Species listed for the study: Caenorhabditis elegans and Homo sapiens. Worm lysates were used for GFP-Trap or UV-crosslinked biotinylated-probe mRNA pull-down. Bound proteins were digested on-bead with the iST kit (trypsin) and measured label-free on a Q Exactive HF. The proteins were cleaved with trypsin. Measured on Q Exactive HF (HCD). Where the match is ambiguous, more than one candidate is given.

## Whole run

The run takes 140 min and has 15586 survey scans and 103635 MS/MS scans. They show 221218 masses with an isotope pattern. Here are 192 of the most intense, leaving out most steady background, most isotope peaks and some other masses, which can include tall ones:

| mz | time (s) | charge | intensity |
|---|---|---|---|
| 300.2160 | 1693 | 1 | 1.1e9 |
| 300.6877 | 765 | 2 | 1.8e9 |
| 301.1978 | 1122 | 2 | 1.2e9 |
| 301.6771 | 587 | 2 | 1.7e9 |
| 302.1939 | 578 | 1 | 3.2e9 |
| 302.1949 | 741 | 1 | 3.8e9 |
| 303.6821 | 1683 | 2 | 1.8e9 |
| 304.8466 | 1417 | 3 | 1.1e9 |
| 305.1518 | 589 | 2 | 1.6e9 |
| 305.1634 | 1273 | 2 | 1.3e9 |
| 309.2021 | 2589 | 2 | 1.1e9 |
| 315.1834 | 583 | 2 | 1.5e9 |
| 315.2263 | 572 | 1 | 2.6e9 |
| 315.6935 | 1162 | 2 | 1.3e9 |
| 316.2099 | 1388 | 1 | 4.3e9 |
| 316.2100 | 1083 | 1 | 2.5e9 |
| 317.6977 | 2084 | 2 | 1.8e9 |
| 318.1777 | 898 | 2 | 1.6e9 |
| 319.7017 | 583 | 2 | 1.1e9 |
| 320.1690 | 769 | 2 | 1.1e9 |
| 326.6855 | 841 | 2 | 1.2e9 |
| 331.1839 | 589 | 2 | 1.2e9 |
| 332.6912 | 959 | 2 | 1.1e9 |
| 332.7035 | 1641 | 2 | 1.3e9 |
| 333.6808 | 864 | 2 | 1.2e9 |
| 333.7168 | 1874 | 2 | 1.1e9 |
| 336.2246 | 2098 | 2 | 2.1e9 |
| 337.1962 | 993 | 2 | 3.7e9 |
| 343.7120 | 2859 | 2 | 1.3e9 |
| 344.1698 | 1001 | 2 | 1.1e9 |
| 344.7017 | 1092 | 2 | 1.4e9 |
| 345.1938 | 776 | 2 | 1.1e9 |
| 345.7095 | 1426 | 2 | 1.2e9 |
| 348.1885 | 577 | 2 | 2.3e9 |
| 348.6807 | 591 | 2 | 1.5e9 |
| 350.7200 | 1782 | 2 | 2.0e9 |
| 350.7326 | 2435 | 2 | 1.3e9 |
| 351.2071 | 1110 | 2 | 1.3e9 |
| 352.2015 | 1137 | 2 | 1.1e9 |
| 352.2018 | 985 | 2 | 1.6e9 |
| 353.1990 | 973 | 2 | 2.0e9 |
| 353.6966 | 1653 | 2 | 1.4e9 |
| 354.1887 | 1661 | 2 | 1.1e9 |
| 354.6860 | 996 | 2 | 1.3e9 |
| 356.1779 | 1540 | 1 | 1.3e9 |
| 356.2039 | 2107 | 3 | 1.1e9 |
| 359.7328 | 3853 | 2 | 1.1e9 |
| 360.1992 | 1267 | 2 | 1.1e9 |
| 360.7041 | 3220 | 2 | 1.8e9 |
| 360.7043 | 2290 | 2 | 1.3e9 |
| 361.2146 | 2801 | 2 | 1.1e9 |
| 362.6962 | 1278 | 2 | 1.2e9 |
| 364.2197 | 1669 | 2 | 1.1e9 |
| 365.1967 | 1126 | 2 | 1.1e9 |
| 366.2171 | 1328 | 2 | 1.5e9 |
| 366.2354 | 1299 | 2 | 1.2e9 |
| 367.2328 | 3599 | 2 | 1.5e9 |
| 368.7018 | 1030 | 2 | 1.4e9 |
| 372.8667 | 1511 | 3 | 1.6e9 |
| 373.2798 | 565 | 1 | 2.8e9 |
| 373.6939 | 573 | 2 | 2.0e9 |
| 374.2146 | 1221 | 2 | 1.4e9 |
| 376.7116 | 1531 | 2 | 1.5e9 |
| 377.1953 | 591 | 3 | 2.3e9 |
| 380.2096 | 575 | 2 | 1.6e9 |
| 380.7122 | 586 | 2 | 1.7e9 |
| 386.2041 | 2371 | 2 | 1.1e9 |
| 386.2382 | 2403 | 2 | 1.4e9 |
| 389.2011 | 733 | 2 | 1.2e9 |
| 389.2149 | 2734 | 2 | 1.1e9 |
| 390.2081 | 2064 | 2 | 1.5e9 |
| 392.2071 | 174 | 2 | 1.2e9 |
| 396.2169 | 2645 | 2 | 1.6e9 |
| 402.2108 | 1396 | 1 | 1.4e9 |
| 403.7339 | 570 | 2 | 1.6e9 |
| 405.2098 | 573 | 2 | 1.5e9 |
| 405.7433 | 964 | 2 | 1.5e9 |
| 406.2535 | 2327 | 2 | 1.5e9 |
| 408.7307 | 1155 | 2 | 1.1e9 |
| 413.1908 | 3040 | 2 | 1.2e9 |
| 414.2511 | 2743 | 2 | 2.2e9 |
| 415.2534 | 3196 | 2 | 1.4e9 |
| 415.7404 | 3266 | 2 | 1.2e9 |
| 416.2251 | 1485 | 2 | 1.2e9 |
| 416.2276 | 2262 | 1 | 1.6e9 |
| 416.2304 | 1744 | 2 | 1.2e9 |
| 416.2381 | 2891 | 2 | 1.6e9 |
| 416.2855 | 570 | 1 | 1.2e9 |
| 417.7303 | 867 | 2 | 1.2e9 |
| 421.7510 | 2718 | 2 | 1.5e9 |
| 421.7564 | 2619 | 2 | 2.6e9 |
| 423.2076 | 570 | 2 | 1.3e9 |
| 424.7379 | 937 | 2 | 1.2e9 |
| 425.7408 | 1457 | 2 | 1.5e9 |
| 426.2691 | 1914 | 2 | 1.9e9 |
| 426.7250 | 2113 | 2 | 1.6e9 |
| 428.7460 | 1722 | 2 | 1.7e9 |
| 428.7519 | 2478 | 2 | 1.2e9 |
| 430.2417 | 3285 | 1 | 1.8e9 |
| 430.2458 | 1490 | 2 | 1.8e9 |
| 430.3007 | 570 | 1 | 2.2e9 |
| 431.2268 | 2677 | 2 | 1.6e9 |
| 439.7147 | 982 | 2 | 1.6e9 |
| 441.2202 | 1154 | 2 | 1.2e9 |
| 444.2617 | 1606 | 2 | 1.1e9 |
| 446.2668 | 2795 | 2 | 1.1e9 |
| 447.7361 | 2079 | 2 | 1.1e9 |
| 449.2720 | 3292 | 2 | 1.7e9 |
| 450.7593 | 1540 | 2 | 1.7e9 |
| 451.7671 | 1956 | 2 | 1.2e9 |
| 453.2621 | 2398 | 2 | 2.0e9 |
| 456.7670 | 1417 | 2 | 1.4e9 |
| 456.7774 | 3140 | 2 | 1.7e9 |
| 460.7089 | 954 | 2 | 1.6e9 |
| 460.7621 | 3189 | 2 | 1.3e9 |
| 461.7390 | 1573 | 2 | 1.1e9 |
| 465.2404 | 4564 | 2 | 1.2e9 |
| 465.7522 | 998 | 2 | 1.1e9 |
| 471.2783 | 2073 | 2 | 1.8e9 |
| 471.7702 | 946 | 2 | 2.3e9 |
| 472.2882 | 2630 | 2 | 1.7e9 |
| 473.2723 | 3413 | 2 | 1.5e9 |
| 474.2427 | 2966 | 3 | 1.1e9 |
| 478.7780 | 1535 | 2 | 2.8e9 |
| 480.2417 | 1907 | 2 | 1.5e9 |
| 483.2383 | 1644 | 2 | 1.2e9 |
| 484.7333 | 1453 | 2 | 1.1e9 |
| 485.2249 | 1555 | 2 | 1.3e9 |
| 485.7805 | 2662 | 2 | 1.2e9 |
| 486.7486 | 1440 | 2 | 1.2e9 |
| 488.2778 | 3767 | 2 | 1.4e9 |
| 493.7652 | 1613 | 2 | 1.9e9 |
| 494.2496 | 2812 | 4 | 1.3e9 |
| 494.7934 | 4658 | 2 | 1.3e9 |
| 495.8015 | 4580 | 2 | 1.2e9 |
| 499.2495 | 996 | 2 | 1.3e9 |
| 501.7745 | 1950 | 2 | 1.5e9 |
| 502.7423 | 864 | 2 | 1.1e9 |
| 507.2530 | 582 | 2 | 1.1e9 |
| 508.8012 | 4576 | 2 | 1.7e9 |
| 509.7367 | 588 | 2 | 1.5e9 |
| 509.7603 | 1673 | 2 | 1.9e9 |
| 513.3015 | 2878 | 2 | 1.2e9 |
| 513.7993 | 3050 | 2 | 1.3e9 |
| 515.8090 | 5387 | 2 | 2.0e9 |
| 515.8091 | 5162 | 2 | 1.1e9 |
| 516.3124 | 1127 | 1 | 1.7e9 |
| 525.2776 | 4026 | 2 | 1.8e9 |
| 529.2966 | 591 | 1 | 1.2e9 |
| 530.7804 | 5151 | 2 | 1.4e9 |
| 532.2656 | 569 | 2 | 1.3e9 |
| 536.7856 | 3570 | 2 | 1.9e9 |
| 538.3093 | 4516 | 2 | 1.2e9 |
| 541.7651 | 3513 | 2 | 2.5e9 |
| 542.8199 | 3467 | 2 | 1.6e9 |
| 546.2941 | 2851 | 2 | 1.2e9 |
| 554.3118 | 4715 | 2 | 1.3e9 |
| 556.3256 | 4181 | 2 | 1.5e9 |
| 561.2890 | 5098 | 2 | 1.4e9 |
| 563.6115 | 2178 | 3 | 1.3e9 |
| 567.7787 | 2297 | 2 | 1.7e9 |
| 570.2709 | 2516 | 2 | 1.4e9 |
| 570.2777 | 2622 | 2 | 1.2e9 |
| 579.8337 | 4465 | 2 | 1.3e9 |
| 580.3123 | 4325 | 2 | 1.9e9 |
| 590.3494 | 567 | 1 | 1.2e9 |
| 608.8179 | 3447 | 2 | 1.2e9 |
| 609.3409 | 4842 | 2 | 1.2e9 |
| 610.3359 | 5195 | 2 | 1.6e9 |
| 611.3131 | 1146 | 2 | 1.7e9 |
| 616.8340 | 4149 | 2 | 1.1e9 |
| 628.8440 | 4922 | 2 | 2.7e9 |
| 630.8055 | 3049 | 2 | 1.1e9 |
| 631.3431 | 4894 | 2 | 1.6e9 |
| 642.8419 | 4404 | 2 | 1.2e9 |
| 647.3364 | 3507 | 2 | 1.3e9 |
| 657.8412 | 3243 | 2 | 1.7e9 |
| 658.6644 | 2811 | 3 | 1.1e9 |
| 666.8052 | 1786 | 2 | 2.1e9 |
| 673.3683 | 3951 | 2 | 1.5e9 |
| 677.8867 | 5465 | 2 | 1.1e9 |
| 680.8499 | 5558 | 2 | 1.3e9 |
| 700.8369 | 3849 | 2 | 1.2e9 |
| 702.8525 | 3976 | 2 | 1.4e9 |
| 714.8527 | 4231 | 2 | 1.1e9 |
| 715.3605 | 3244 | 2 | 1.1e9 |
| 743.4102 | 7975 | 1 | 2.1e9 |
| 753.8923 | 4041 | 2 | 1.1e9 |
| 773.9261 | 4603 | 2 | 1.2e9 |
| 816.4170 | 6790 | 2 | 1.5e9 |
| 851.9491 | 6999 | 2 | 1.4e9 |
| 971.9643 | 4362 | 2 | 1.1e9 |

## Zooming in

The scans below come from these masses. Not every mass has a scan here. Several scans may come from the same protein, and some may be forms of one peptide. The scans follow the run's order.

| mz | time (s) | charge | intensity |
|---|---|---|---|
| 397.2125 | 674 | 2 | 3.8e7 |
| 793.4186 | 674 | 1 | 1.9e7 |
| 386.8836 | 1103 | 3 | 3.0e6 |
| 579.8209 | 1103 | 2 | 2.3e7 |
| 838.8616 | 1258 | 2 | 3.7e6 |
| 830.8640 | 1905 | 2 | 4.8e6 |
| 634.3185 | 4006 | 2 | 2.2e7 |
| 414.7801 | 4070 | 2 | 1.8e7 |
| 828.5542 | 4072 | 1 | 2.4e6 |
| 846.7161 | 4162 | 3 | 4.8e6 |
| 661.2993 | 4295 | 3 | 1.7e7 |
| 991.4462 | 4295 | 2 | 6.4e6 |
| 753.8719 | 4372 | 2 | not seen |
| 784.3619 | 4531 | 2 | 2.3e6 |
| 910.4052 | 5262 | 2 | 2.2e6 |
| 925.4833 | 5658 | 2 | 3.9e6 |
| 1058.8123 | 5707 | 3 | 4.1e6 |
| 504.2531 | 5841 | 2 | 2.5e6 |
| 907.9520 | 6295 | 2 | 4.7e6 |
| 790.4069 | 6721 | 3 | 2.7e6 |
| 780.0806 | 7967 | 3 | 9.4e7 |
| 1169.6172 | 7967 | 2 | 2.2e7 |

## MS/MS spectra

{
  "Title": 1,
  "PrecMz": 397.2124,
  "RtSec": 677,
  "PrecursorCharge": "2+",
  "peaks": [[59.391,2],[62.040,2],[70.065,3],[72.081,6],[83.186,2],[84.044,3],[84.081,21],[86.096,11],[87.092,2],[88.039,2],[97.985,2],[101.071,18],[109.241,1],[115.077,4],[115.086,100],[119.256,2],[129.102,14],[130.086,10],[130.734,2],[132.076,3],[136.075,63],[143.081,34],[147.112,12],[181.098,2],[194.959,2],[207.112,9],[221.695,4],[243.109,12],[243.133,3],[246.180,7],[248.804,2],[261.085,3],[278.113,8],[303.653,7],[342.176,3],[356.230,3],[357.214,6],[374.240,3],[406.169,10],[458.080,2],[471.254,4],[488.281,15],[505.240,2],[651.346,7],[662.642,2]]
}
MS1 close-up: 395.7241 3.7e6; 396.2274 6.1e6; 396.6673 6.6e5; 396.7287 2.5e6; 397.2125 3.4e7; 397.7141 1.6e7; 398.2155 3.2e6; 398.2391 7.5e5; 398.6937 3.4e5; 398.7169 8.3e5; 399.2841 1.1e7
Peak identities:
ion	m/z
imm. V	72.081
imm. Q-NH3	84.044
imm. K-NH3	84.081
imm. Q	101.071
a_2	115.086
y_1-H2O	129.102
y_1-NH3	130.086
imm. Y	136.075
b_2	143.081
y_1	147.112
NQ internal	243.109
y_2	246.180
YN internal	278.113
NQV internal	342.176
y_3-H2O	356.230
y_3-NH3	357.214
y_3	374.240
YNQ internal	406.169
y_4-NH3	471.254
y_4	488.281
YNQV internal	505.240
y_5	651.346
Possible sequences: {"AAYNQVK": "almost certain, 99%"}
Source protein: Cytochrome b-c1 complex subunit 2, mitochondrial (UQCRC2, P22695, Homo sapiens)

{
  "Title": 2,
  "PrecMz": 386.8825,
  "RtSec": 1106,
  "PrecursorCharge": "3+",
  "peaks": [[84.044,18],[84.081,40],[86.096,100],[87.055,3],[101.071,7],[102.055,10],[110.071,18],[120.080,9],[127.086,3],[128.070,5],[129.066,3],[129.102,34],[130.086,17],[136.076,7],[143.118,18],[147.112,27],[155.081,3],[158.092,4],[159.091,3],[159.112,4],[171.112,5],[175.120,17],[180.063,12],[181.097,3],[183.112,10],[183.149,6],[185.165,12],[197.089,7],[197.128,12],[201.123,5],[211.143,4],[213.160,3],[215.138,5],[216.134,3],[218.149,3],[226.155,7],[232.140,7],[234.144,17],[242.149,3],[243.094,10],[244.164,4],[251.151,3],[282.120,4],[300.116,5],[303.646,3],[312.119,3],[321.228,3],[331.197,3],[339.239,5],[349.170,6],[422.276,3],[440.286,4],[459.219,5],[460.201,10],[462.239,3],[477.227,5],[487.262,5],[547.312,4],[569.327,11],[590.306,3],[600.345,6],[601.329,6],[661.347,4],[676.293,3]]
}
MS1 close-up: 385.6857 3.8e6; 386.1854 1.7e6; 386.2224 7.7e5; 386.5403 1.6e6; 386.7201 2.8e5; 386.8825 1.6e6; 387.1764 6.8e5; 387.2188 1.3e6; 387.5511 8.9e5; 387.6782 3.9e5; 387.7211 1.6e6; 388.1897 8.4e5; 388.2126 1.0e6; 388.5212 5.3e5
Peak identities:
ion	m/z
imm. E-H2O	84.044
imm. K-NH3	84.081
imm. L/I	86.096
imm. Q	101.071
imm. E	102.055
y_1-H2O	129.102
y_1-NH3	130.086
y_1	147.112
y_2-H2O	216.134
b_2	226.155
y_2	234.144
b_3-H2O	321.228
b_3	339.239
y_3	349.170
b_4-H2O	422.276
b_4	440.286
y_4-H2O	459.219
y_4-NH3	460.201
y_4	477.227
b_5	569.327
Possible sequences: {"KPITEIQDSK": "almost certain, 99%"}
Source protein: Nuclear valosin-containing protein-like (NVL, O15381, Homo sapiens)

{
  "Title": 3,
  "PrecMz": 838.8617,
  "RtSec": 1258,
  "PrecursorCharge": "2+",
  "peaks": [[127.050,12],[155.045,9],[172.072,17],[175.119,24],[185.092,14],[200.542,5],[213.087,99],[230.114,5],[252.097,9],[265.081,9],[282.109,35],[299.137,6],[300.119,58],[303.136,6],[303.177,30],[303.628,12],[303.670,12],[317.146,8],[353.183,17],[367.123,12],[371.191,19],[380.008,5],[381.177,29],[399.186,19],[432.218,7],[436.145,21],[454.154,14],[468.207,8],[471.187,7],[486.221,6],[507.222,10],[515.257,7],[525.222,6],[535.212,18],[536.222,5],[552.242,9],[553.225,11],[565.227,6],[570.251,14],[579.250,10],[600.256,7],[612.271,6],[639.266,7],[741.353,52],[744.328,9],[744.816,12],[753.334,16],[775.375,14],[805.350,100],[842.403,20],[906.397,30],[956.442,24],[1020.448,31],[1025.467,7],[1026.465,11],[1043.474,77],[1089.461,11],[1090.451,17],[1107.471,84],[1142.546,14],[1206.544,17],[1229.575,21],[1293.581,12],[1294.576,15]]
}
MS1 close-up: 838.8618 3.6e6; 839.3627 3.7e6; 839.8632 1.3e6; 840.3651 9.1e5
Peak identities:
ion	m/z
b_2-NH3	155.045
b_2	172.072
y_1	175.119
PD-CO internal	185.092
PD internal	213.087
b_3-NH3	252.097
PDS-H2O internal	282.109
PDS internal	300.119
y_2	303.177
b_4-NH3	367.123
PDSV internal	399.186
y_3	432.218
b_5-NH3	454.154
b_5	471.187
PDSVS internal	486.221
y_4-CH4SO	515.257
b_6-H2O	552.242
b_6-NH3	553.225
b_6	570.251
y_4	579.250
b_7-H2O	639.266
y_6-CH4SO	741.353
y_13-H2O++	744.328
y_13-NH3++	744.816
y_13++	753.334
y_6	805.350
y_7-CH4SO	842.403
y_7	906.397
y_8-CH4SO	956.442
y_8	1020.448
y_9-CH4SO	1043.474
y_9-H2O	1089.461
y_9-NH3	1090.451
y_9	1107.471
y_10-CH4SO	1142.546
y_10	1206.544
y_11-CH4SO	1229.575
y_11	1293.581
y_11 isotope	1294.576
Possible sequences: {"GNPDSVSNTPEM[Oxidation]EQR": "almost certain, 99%"}
Source protein: Nuclear valosin-containing protein-like (NVL, O15381, Homo sapiens)

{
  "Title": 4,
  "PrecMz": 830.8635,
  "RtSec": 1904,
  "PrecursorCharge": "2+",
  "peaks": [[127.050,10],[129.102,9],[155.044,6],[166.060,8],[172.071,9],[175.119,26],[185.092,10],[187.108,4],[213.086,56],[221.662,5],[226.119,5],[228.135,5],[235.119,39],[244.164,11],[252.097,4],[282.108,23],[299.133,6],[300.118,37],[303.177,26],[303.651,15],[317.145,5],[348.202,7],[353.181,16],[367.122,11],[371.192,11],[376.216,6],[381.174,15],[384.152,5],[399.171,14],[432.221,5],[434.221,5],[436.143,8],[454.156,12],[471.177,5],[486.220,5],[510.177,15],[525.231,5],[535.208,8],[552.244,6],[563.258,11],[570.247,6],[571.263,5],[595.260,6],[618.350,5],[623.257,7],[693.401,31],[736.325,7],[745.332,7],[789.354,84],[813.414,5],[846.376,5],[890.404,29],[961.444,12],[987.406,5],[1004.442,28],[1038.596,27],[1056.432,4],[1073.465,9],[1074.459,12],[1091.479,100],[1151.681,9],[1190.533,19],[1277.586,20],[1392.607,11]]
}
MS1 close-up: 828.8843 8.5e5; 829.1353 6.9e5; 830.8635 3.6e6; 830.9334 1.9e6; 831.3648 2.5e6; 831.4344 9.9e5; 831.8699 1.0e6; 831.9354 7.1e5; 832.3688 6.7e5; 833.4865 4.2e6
Compared with scan 3, this peptide measures about 16.00 Da lighter. Recurring here: that scan's b_2, b_5, b_6, y_1, y_2 and y_3. Moved by the same mass: that scan's y_4 to 563.258, y_6 to 789.354, y_7 to 890.404, y_8 to 1004.442, y_9 to 1091.479.
Peak identities:
ion	m/z
b_2-NH3	155.044
b_2	172.071
y_1	175.119
PD-CO internal	185.092
SV internal	187.108
PD internal	213.086
b_3-NH3	252.097
PDS-H2O internal	282.108
PDS internal	300.118
y_2	303.177
b_4-NH3	367.122
b_4	384.152
y_3	432.221
b_5-NH3	454.156
b_5	471.177
PDSVS internal	486.220
b_6-H2O	552.244
y_4	563.258
b_6	570.247
y_13-H2O++	736.325
y_13++	745.332
y_6	789.354
y_7	890.404
y_8-NH3	987.406
y_8	1004.442
y_9-H2O	1073.465
y_9-NH3	1074.459
y_9	1091.479
y_10	1190.533
y_11	1277.586
y_12	1392.607
Possible sequences: {"GNPDSVSNTPEMEQR": "almost certain, 99%"}
Source protein: Nuclear valosin-containing protein-like (NVL, O15381, Homo sapiens)

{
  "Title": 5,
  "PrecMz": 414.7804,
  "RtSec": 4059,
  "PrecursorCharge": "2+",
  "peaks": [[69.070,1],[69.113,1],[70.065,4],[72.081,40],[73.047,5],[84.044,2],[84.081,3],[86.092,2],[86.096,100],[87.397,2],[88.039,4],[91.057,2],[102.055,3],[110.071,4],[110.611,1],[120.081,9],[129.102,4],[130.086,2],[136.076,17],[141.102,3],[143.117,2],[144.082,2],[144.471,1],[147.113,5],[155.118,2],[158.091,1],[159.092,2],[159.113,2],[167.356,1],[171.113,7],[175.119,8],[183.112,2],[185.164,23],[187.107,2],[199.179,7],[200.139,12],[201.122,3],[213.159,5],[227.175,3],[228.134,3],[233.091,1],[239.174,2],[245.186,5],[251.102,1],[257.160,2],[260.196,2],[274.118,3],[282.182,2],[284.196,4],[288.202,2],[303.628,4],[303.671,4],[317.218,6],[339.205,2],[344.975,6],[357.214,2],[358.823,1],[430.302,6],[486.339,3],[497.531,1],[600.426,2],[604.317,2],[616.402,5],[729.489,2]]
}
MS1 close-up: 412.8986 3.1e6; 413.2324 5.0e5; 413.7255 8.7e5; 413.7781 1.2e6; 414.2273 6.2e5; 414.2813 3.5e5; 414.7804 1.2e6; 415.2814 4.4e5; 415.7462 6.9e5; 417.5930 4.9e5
Peak identities:
ion	m/z
imm. V	72.081
imm. K-NH3	84.081
imm. L/I	86.096
y_1-H2O	129.102
y_1-NH3	130.086
IG-CO internal	143.117
y_1	147.113
SV-CO internal	159.113
IG internal	171.113
LS-H2O internal	183.112
a_2	185.164
SV internal	187.107
LS internal	201.122
b_2	213.159
y_2	260.196
b_3-H2O	282.182
IGL internal	284.196
y_3	317.218
SVIG internal	357.214
y_4	430.302
y_6	616.402
y_7	729.489
Possible sequences: {"VLSVIGLK": "almost certain, 99%"}
Source protein: Dolichyl pyrophosphate Glc1Man9GlcNAc2 alpha-1,3-glucosyltransferase (ALG8, Q9BVK2, Homo sapiens)

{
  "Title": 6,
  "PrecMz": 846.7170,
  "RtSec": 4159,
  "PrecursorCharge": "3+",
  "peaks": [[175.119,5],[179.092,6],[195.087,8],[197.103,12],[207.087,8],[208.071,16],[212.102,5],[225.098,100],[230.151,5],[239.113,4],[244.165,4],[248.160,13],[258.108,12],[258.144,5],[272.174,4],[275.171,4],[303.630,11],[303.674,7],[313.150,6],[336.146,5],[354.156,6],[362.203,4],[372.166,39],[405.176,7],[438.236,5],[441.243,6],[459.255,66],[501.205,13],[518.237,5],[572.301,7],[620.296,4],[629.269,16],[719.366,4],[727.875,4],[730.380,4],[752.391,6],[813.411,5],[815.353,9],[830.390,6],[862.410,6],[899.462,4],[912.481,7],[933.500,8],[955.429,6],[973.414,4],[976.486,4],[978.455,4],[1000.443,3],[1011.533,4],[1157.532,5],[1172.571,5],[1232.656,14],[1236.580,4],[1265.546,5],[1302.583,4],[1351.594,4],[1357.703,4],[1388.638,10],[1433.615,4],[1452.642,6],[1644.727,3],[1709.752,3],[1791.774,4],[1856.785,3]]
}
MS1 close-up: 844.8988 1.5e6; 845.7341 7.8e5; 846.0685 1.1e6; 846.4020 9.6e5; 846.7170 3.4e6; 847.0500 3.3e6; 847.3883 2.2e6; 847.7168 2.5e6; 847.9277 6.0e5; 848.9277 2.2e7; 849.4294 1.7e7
Peak identities: none
Possible sequences: no peptide assigned

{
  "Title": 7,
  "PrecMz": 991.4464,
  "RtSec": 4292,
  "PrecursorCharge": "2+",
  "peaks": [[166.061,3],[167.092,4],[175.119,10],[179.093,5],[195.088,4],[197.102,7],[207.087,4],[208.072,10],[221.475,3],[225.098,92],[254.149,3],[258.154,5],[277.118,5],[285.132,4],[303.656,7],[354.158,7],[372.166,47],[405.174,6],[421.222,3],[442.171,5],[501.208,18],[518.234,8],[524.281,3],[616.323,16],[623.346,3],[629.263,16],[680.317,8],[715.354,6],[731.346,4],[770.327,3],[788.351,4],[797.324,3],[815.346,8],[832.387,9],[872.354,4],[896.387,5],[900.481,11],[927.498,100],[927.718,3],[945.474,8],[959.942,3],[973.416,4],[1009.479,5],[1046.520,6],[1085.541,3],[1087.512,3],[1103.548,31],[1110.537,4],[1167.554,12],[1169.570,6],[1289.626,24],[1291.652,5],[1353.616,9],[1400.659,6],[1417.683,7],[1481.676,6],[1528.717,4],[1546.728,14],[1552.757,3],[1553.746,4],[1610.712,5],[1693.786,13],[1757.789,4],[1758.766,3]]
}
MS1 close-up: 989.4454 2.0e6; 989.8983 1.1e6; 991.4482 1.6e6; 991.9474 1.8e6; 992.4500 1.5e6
Peak identities:
ion	m/z
y_1	175.119
a_2	197.102
b_2-H2O	207.087
b_2	225.098
y_2-CH4SO	258.154
FE internal	277.118
HF internal	285.132
b_3-H2O	354.158
b_3	372.166
FEQ internal	405.174
y_3	421.222
b_4	501.208
y_5-CH4SO	616.323
b_5	629.263
y_5	680.317
y_6-CH4SO	731.346
b_6-H2O	797.324
b_6	815.346
b_7	872.354
y_7	896.387
y_8-CH4SO	945.474
b_8	973.416
y_8	1009.479
y_9-CH4SO	1046.520
y_10-CH4SO	1103.548
y_9	1110.537
y_10	1167.554
y_11-CH4SO	1289.626
y_11	1353.616
y_12-CH4SO	1417.683
y_12	1481.676
y_13-CH4SO	1546.728
y_13	1610.712
y_14-CH4SO	1693.786
y_14	1757.789
Possible sequences: {"SHFEQWGTLTDC[Carbamidomethyl]VVM[Oxidation]R": "almost certain, 99%"}
Source protein: Heterogeneous nuclear ribonucleoprotein A1 (HNRNPA1, P09651, Homo sapiens) (or a close relative)

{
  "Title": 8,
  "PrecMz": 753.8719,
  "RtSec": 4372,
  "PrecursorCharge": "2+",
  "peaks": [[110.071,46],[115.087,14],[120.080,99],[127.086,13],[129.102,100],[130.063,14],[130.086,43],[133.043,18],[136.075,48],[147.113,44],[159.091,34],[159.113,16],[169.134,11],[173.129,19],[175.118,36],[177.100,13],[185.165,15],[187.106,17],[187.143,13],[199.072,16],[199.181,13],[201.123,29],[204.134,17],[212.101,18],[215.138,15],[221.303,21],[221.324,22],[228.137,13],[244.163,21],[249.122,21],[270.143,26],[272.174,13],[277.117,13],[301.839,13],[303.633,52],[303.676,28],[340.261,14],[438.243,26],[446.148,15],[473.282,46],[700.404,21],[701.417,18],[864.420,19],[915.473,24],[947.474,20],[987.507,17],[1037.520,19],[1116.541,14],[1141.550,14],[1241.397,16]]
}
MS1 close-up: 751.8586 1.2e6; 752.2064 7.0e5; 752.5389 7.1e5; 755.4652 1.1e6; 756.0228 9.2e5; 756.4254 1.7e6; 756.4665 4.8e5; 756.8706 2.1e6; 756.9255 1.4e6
Peak identities: none
Possible sequences: unidentified

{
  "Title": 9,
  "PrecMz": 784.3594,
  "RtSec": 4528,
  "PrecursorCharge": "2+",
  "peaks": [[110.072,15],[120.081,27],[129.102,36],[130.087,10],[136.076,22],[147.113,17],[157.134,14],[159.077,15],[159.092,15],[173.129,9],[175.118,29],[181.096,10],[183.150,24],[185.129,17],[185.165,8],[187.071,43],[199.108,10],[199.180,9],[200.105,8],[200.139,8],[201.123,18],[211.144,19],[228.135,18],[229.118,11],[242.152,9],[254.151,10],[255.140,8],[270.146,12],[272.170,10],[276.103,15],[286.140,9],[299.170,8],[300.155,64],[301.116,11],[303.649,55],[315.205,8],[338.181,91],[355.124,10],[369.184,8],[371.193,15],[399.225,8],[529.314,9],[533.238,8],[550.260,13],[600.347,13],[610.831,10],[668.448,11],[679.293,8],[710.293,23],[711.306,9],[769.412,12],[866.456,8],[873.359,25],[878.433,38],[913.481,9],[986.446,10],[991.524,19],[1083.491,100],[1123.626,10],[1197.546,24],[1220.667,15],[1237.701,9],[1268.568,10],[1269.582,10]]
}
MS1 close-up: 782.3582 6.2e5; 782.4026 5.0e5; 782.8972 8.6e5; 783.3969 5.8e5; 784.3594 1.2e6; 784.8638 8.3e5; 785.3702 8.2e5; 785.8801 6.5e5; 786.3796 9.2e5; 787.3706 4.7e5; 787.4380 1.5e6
Peak identities:
ion	m/z
imm. Y	136.076
AL-CO internal	157.134
a_2	159.077
y_1	175.118
PL-CO internal	183.150
AL internal	185.129
b_2	187.071
PL internal	211.144
LAN internal	299.170
b_3	300.155
y_2	338.181
b_4	371.193
y_4-NH3	533.238
y_4	550.260
y_5	710.293
y_6	873.359
y_7	986.446
y_8	1083.491
y_9	1197.546
y_10	1268.568
y_10 isotope	1269.582
Possible sequences: {"N[Deamidated]ALANPLYC[Carbamidomethyl]PDYR": "almost certain, 98%"}
Source protein: Cytochrome b-c1 complex subunit 2, mitochondrial (UQCRC2, P22695, Homo sapiens)

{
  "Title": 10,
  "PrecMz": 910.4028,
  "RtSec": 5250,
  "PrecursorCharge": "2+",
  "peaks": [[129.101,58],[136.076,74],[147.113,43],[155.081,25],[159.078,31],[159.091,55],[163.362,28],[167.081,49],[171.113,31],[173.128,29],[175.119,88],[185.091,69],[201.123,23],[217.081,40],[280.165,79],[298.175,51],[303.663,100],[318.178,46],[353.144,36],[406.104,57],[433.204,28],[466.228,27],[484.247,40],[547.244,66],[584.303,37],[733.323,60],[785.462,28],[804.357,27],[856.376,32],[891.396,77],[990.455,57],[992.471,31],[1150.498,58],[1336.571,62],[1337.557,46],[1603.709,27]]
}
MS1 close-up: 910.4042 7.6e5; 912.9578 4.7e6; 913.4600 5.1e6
Peak identities:
ion	m/z
y_1-H2O	129.101
y_1	147.113
a_2	159.078
imm. W	159.091
PS-H2O internal	167.081
SL-CO internal	173.128
PS internal	185.091
SL internal	201.123
PSL-H2O internal	280.165
PSL internal	298.175
y_3	318.178
b_4-H2O	353.144
y_4	433.204
b_5-H2O	466.228
b_5	484.247
y_5	547.244
y_6	733.323
y_7	804.357
y_8	891.396
y_9	990.455
y_10	1150.498
y_11	1336.571
Possible sequences: {"ADPSLWC[Carbamidomethyl]VSAWNDNGK": "almost certain, 99%"}
Source protein: Alpha-1,3-mannosyl-glycoprotein 2-beta-N-acetylglucosaminyltransferase (MGAT1, P26572, Homo sapiens)

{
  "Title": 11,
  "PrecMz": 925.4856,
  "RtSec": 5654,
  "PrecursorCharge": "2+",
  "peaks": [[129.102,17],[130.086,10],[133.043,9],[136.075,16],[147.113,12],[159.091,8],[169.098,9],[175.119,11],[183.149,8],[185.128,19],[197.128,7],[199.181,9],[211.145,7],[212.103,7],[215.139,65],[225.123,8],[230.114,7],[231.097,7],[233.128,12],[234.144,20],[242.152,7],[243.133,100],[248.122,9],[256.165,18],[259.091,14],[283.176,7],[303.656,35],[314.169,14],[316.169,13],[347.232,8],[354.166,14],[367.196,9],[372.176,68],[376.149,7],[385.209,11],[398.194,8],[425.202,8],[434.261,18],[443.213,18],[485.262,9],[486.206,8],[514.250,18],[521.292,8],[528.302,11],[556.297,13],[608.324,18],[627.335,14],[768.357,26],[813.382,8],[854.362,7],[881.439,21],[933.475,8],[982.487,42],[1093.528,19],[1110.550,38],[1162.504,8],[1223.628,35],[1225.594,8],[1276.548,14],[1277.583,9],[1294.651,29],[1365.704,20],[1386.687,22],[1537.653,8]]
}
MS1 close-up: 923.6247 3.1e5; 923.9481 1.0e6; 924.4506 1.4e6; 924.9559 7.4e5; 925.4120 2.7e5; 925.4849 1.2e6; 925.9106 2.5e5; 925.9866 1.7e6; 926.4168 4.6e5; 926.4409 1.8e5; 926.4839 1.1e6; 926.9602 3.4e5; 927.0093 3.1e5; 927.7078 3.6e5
Peak identities:
ion	m/z
y_1-H2O	129.102
y_1-NH3	130.086
imm. C(cam)	133.043
y_1	147.113
LA internal	185.128
QT-H2O internal	212.103
a_2	215.139
b_2-H2O	225.123
QT internal	230.114
EE-CO internal	231.097
y_2	234.144
LQ internal	242.152
b_2	243.133
LAA internal	256.165
EE internal	259.091
ELA internal	314.169
y_3	347.232
b_3-H2O	354.166
b_3	372.176
ELAA internal	385.209
y_4	434.261
EELA internal	443.213
b_4	485.262
y_5	521.292
a_5	528.302
b_5	556.297
y_6	608.324
b_6	627.335
y_7	768.357
y_8	881.439
y_9	982.487
y_10-NH3	1093.528
y_10	1110.550
y_11	1223.628
y_13	1365.704
Possible sequences: {"LEELAALQTLC[Carbamidomethyl]SSSISK": "highly likely, 90%"}
Source protein: Transmembrane protein 120B (TMEM120B, A0PK00, Homo sapiens)

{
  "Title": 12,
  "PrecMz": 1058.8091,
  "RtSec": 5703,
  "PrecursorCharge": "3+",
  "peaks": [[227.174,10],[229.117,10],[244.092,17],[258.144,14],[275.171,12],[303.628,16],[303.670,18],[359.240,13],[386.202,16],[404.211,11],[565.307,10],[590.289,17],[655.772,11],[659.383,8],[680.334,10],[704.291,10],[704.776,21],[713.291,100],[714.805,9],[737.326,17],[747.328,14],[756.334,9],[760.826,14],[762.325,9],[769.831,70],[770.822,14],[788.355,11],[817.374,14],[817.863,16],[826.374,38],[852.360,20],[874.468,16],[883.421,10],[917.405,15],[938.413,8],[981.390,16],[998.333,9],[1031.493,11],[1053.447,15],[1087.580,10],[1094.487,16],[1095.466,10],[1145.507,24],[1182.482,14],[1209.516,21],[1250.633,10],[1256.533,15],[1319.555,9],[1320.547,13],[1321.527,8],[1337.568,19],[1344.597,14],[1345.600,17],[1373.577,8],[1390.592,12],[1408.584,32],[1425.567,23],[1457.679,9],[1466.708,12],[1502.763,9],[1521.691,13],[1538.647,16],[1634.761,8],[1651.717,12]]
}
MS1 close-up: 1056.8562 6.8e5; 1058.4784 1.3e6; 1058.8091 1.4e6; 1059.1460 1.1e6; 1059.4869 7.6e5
Peak identities:
ion	m/z
IL internal	227.174
DL internal	229.117
QD internal	244.092
y_2-NH3	258.144
y_2	275.171
y_3-H2O	386.202
y_3	404.211
b_5	565.307
y_4	590.289
b_11++	655.772
b_6	680.334
b_12-H2O++	704.291
b_12-NH3++	704.776
b_12++	713.291
y_5	737.326
b_13-H2O++	760.826
b_13++	769.831
y_6-CH4SO	788.355
b_14-H2O++	817.374
b_14-NH3++	817.863
b_14++	826.374
y_6	852.360
b_8	938.413
y_7	981.390
b_9	1053.447
y_8	1094.487
y_9-CH4SO	1145.507
b_10	1182.482
y_9	1209.516
y_10-H2O	1319.555
y_10-NH3	1320.547
y_10	1337.568
y_11-CH4SO	1344.597
y_11-CH4SO isotope	1345.600
y_11-H2O	1390.592
y_11	1408.584
b_12	1425.567
y_12-CH4SO	1457.679
y_12	1521.691
b_13	1538.647
y_13	1634.761
b_14	1651.717
Possible sequences: {"KADLHDEEDEQDILLAQDLEDM[Oxidation]WEQK via the M+2 peak": "almost certain, 98%"}
Source protein: Large ribosomal subunit protein mL46 (MRPL46, Q9H2W6, Homo sapiens)

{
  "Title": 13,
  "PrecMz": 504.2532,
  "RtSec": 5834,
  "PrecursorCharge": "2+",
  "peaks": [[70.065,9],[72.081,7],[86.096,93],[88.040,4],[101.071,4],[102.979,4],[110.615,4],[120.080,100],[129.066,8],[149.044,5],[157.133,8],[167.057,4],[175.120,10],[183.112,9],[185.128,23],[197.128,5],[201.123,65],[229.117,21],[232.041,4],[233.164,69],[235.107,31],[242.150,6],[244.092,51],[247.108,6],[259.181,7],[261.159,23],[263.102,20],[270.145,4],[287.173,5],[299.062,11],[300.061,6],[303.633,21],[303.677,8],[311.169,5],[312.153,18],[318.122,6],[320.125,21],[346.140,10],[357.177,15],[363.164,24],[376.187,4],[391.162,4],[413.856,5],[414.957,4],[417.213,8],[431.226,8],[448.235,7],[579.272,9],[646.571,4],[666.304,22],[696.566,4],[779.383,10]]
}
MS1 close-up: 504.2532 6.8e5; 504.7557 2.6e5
Peak identities:
ion	m/z
imm. L/I	86.096
a_1	88.040
y_1	175.120
a_2	201.123
b_2	229.117
y_2-NH3	318.122
y_3	448.235
y_4	579.272
y_5	666.304
y_6	779.383
Possible sequences: {"DLLSMLC[Carbamidomethyl]R": "almost certain, 98%"}
Source protein: Syntabulin (SYBU, Q9NX95, Homo sapiens)

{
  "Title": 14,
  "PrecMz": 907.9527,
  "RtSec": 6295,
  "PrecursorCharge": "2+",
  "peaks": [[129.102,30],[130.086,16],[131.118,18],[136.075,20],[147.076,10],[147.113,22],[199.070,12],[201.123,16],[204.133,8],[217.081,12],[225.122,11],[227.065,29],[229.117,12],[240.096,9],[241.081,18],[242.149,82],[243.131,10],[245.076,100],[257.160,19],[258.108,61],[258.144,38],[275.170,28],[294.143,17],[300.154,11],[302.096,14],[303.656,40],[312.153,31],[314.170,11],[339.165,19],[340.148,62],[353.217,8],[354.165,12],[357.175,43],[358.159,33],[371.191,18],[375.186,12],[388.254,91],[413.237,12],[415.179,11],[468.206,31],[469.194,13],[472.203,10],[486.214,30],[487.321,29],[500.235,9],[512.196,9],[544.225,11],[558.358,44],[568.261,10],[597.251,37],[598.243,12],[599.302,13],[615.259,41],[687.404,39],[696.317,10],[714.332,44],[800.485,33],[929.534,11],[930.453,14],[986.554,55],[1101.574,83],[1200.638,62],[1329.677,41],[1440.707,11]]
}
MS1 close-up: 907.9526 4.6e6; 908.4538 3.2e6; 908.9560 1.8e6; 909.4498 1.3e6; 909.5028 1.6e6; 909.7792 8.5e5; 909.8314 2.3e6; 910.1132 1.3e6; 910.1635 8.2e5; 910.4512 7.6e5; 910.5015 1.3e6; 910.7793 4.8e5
Peak identities:
ion	m/z
y_1-H2O	129.102
y_1-NH3	130.086
y_1	147.113
DL-CO internal	201.123
a_2	217.081
EI-H2O internal	225.122
b_2-H2O	227.065
DL internal	229.117
QE-H2O internal	240.096
LQ internal	242.149
EI internal	243.131
b_2	245.076
y_2-H2O	257.160
QE internal	258.108
y_2-NH3	258.144
y_2	275.170
GEI internal	300.154
DGE internal	302.096
IEA internal	314.170
b_3-H2O	340.148
DLQ internal	357.175
b_3	358.159
LQE internal	371.191
y_3	388.254
IEAV internal	413.237
DGEI internal	415.179
b_4-H2O	468.206
b_4-NH3	469.194
QEVD internal	472.203
b_4	486.214
y_4	487.321
y_5	558.358
b_5-H2O	597.251
b_5	615.259
y_6	687.404
b_6-H2O	696.317
b_6	714.332
y_7	800.485
y_8	929.534
y_9	986.554
y_10	1101.574
y_11	1200.638
y_12	1329.677
y_13-NH3	1440.707
Possible sequences: {"EDLQEVDGEIEAVLQK": "almost certain, 99%"}
Source protein: Nuclear valosin-containing protein-like (NVL, O15381, Homo sapiens)

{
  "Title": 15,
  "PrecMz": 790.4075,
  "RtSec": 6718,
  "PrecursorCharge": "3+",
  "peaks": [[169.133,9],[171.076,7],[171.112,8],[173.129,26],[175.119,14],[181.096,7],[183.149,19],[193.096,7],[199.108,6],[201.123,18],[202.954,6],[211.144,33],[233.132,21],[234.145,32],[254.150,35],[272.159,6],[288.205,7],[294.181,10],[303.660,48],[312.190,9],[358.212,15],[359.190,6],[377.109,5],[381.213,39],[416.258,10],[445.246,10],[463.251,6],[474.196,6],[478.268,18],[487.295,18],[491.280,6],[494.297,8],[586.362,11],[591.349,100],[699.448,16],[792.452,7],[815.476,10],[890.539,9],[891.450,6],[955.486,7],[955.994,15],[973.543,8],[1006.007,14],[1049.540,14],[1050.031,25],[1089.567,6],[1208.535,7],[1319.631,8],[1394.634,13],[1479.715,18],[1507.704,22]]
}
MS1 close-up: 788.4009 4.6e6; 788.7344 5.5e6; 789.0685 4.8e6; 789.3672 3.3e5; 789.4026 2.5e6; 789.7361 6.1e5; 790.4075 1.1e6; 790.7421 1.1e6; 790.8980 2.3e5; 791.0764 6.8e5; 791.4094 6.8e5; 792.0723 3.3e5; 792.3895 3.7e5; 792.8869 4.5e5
Peak identities:
ion	m/z
y_2	234.145
b_3-H2O	254.150
b_3	272.159
PLF internal	358.212
b_4	359.190
y_3	381.213
PLFS internal	445.246
PNFD internal	474.196
y_4	494.297
y_5	591.349
y_8	890.539
y_16++	955.486
y_16++ isotope	955.994
y_17++	1006.007
y_18++	1049.540
b_13	1479.715
Possible sequences: {"ASISTENFRPNFDVSIPLFSK": "highly likely, 90%"}
Source protein: Exostosin-1 (EXT1, Q16394, Homo sapiens)

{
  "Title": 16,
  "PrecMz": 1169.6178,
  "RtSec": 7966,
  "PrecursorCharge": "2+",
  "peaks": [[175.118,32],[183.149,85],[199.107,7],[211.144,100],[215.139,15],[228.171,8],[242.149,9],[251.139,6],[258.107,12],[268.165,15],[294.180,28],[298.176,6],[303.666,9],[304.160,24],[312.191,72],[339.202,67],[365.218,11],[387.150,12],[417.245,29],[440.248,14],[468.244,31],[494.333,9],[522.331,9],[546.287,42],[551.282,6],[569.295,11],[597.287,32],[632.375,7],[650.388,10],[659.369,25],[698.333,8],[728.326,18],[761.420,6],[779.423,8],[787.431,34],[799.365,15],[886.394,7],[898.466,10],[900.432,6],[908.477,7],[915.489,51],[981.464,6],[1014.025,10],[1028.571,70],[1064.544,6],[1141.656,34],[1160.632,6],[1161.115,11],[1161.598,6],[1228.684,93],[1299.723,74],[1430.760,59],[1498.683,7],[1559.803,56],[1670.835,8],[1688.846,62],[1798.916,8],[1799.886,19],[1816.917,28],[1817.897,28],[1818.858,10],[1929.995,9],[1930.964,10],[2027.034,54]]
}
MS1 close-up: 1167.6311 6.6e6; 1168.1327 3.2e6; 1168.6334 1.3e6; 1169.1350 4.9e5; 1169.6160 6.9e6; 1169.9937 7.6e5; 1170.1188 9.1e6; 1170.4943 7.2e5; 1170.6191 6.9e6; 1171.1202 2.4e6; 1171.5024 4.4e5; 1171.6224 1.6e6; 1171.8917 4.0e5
Peak identities:
ion	m/z
y_1	175.118
a_2	183.149
TP internal	199.107
b_2	211.144
LT internal	215.139
LQ internal	242.149
QE internal	258.107
b_3-H2O	294.180
y_2	304.160
b_3	312.191
PLQ internal	339.202
QEE internal	387.150
y_3	417.245
TPLQ internal	440.248
PLQE internal	468.244
a_5	494.333
b_5	522.331
y_4	546.287
PLQEE internal	597.287
b_6-H2O	632.375
b_6	650.388
y_5	659.369
PLQEEM internal	728.326
b_7-H2O	761.420
b_7	779.423
y_6	787.431
y_7-NH3	898.466
b_8	908.477
y_7	915.489
y_17++	1014.025
y_8	1028.571
y_18++	1064.544
y_9	1141.656
parent-NH3++	1161.115
y_10	1228.684
y_11	1299.723
y_12	1430.760
y_13	1559.803
y_14-H2O	1670.835
y_14	1688.846
y_15-NH3	1799.886
y_15	1816.917
y_16	1929.995
y_17	2027.034
Possible sequences: {"PLTPLQEEMASLLQQIEIER": "almost certain, 99%"}
Source protein: Large ribosomal subunit protein mL46 (MRPL46, Q9H2W6, Homo sapiens)

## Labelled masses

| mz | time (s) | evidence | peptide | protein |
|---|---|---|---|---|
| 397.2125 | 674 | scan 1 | AAYNQVK | UQCRC2 |
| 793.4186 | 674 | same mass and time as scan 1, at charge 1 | AAYNQVK | UQCRC2 |
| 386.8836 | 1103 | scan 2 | KPITEIQDSK | NVL |
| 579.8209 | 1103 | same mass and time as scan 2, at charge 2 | KPITEIQDSK | NVL |
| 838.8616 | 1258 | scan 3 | GNPDSVSNTPEM[Oxidation]EQR | NVL |
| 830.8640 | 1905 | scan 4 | GNPDSVSNTPEMEQR | NVL |
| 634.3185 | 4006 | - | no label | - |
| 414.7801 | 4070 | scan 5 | VLSVIGLK | ALG8 |
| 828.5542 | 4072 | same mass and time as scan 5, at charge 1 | VLSVIGLK | ALG8 |
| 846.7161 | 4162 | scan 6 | no label | - |
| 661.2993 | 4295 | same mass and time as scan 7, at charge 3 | SHFEQWGTLTDC[Carbamidomethyl]VVM[Oxidation]R | HNRNPA1 (or a close relative) |
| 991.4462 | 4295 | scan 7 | SHFEQWGTLTDC[Carbamidomethyl]VVM[Oxidation]R | HNRNPA1 (or a close relative) |
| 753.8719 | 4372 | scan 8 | no label | - |
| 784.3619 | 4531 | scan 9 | N[Deamidated]ALANPLYC[Carbamidomethyl]PDYR | UQCRC2 |
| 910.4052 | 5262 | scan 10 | ADPSLWC[Carbamidomethyl]VSAWNDNGK | MGAT1 |
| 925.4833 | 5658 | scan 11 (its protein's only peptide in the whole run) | LEELAALQTLC[Carbamidomethyl]SSSISK | TMEM120B (rests on one peptide) |
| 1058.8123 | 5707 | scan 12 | KADLHDEEDEQDILLAQDLEDM[Oxidation]WEQK via the M+2 peak | MRPL46 |
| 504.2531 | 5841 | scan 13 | DLLSMLC[Carbamidomethyl]R | SYBU |
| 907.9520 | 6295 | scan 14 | EDLQEVDGEIEAVLQK | NVL |
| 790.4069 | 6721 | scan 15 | ASISTENFRPNFDVSIPLFSK | EXT1 |
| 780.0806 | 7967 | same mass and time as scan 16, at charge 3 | PLTPLQEEMASLLQQIEIER | MRPL46 |
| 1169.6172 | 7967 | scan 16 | PLTPLQEEMASLLQQIEIER | MRPL46 |

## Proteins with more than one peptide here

- Scans 1 and 9: 2 peptides of Cytochrome b-c1 complex subunit 2, mitochondrial (UQCRC2, P22695, Homo sapiens). These scans cover residues 184-196 and 353-359 of its 453 residues.
- Scans 2, 3, 4 and 14: 3 peptides of Nuclear valosin-containing protein-like (NVL, O15381, Homo sapiens). These scans cover residues 130-144, 199-208 and 233-248 of its 856 residues.
- Scans 12 and 16: 2 peptides of Large ribosomal subunit protein mL46 (MRPL46, Q9H2W6, Homo sapiens). These scans cover residues 62-81 and 102-127 of its 279 residues.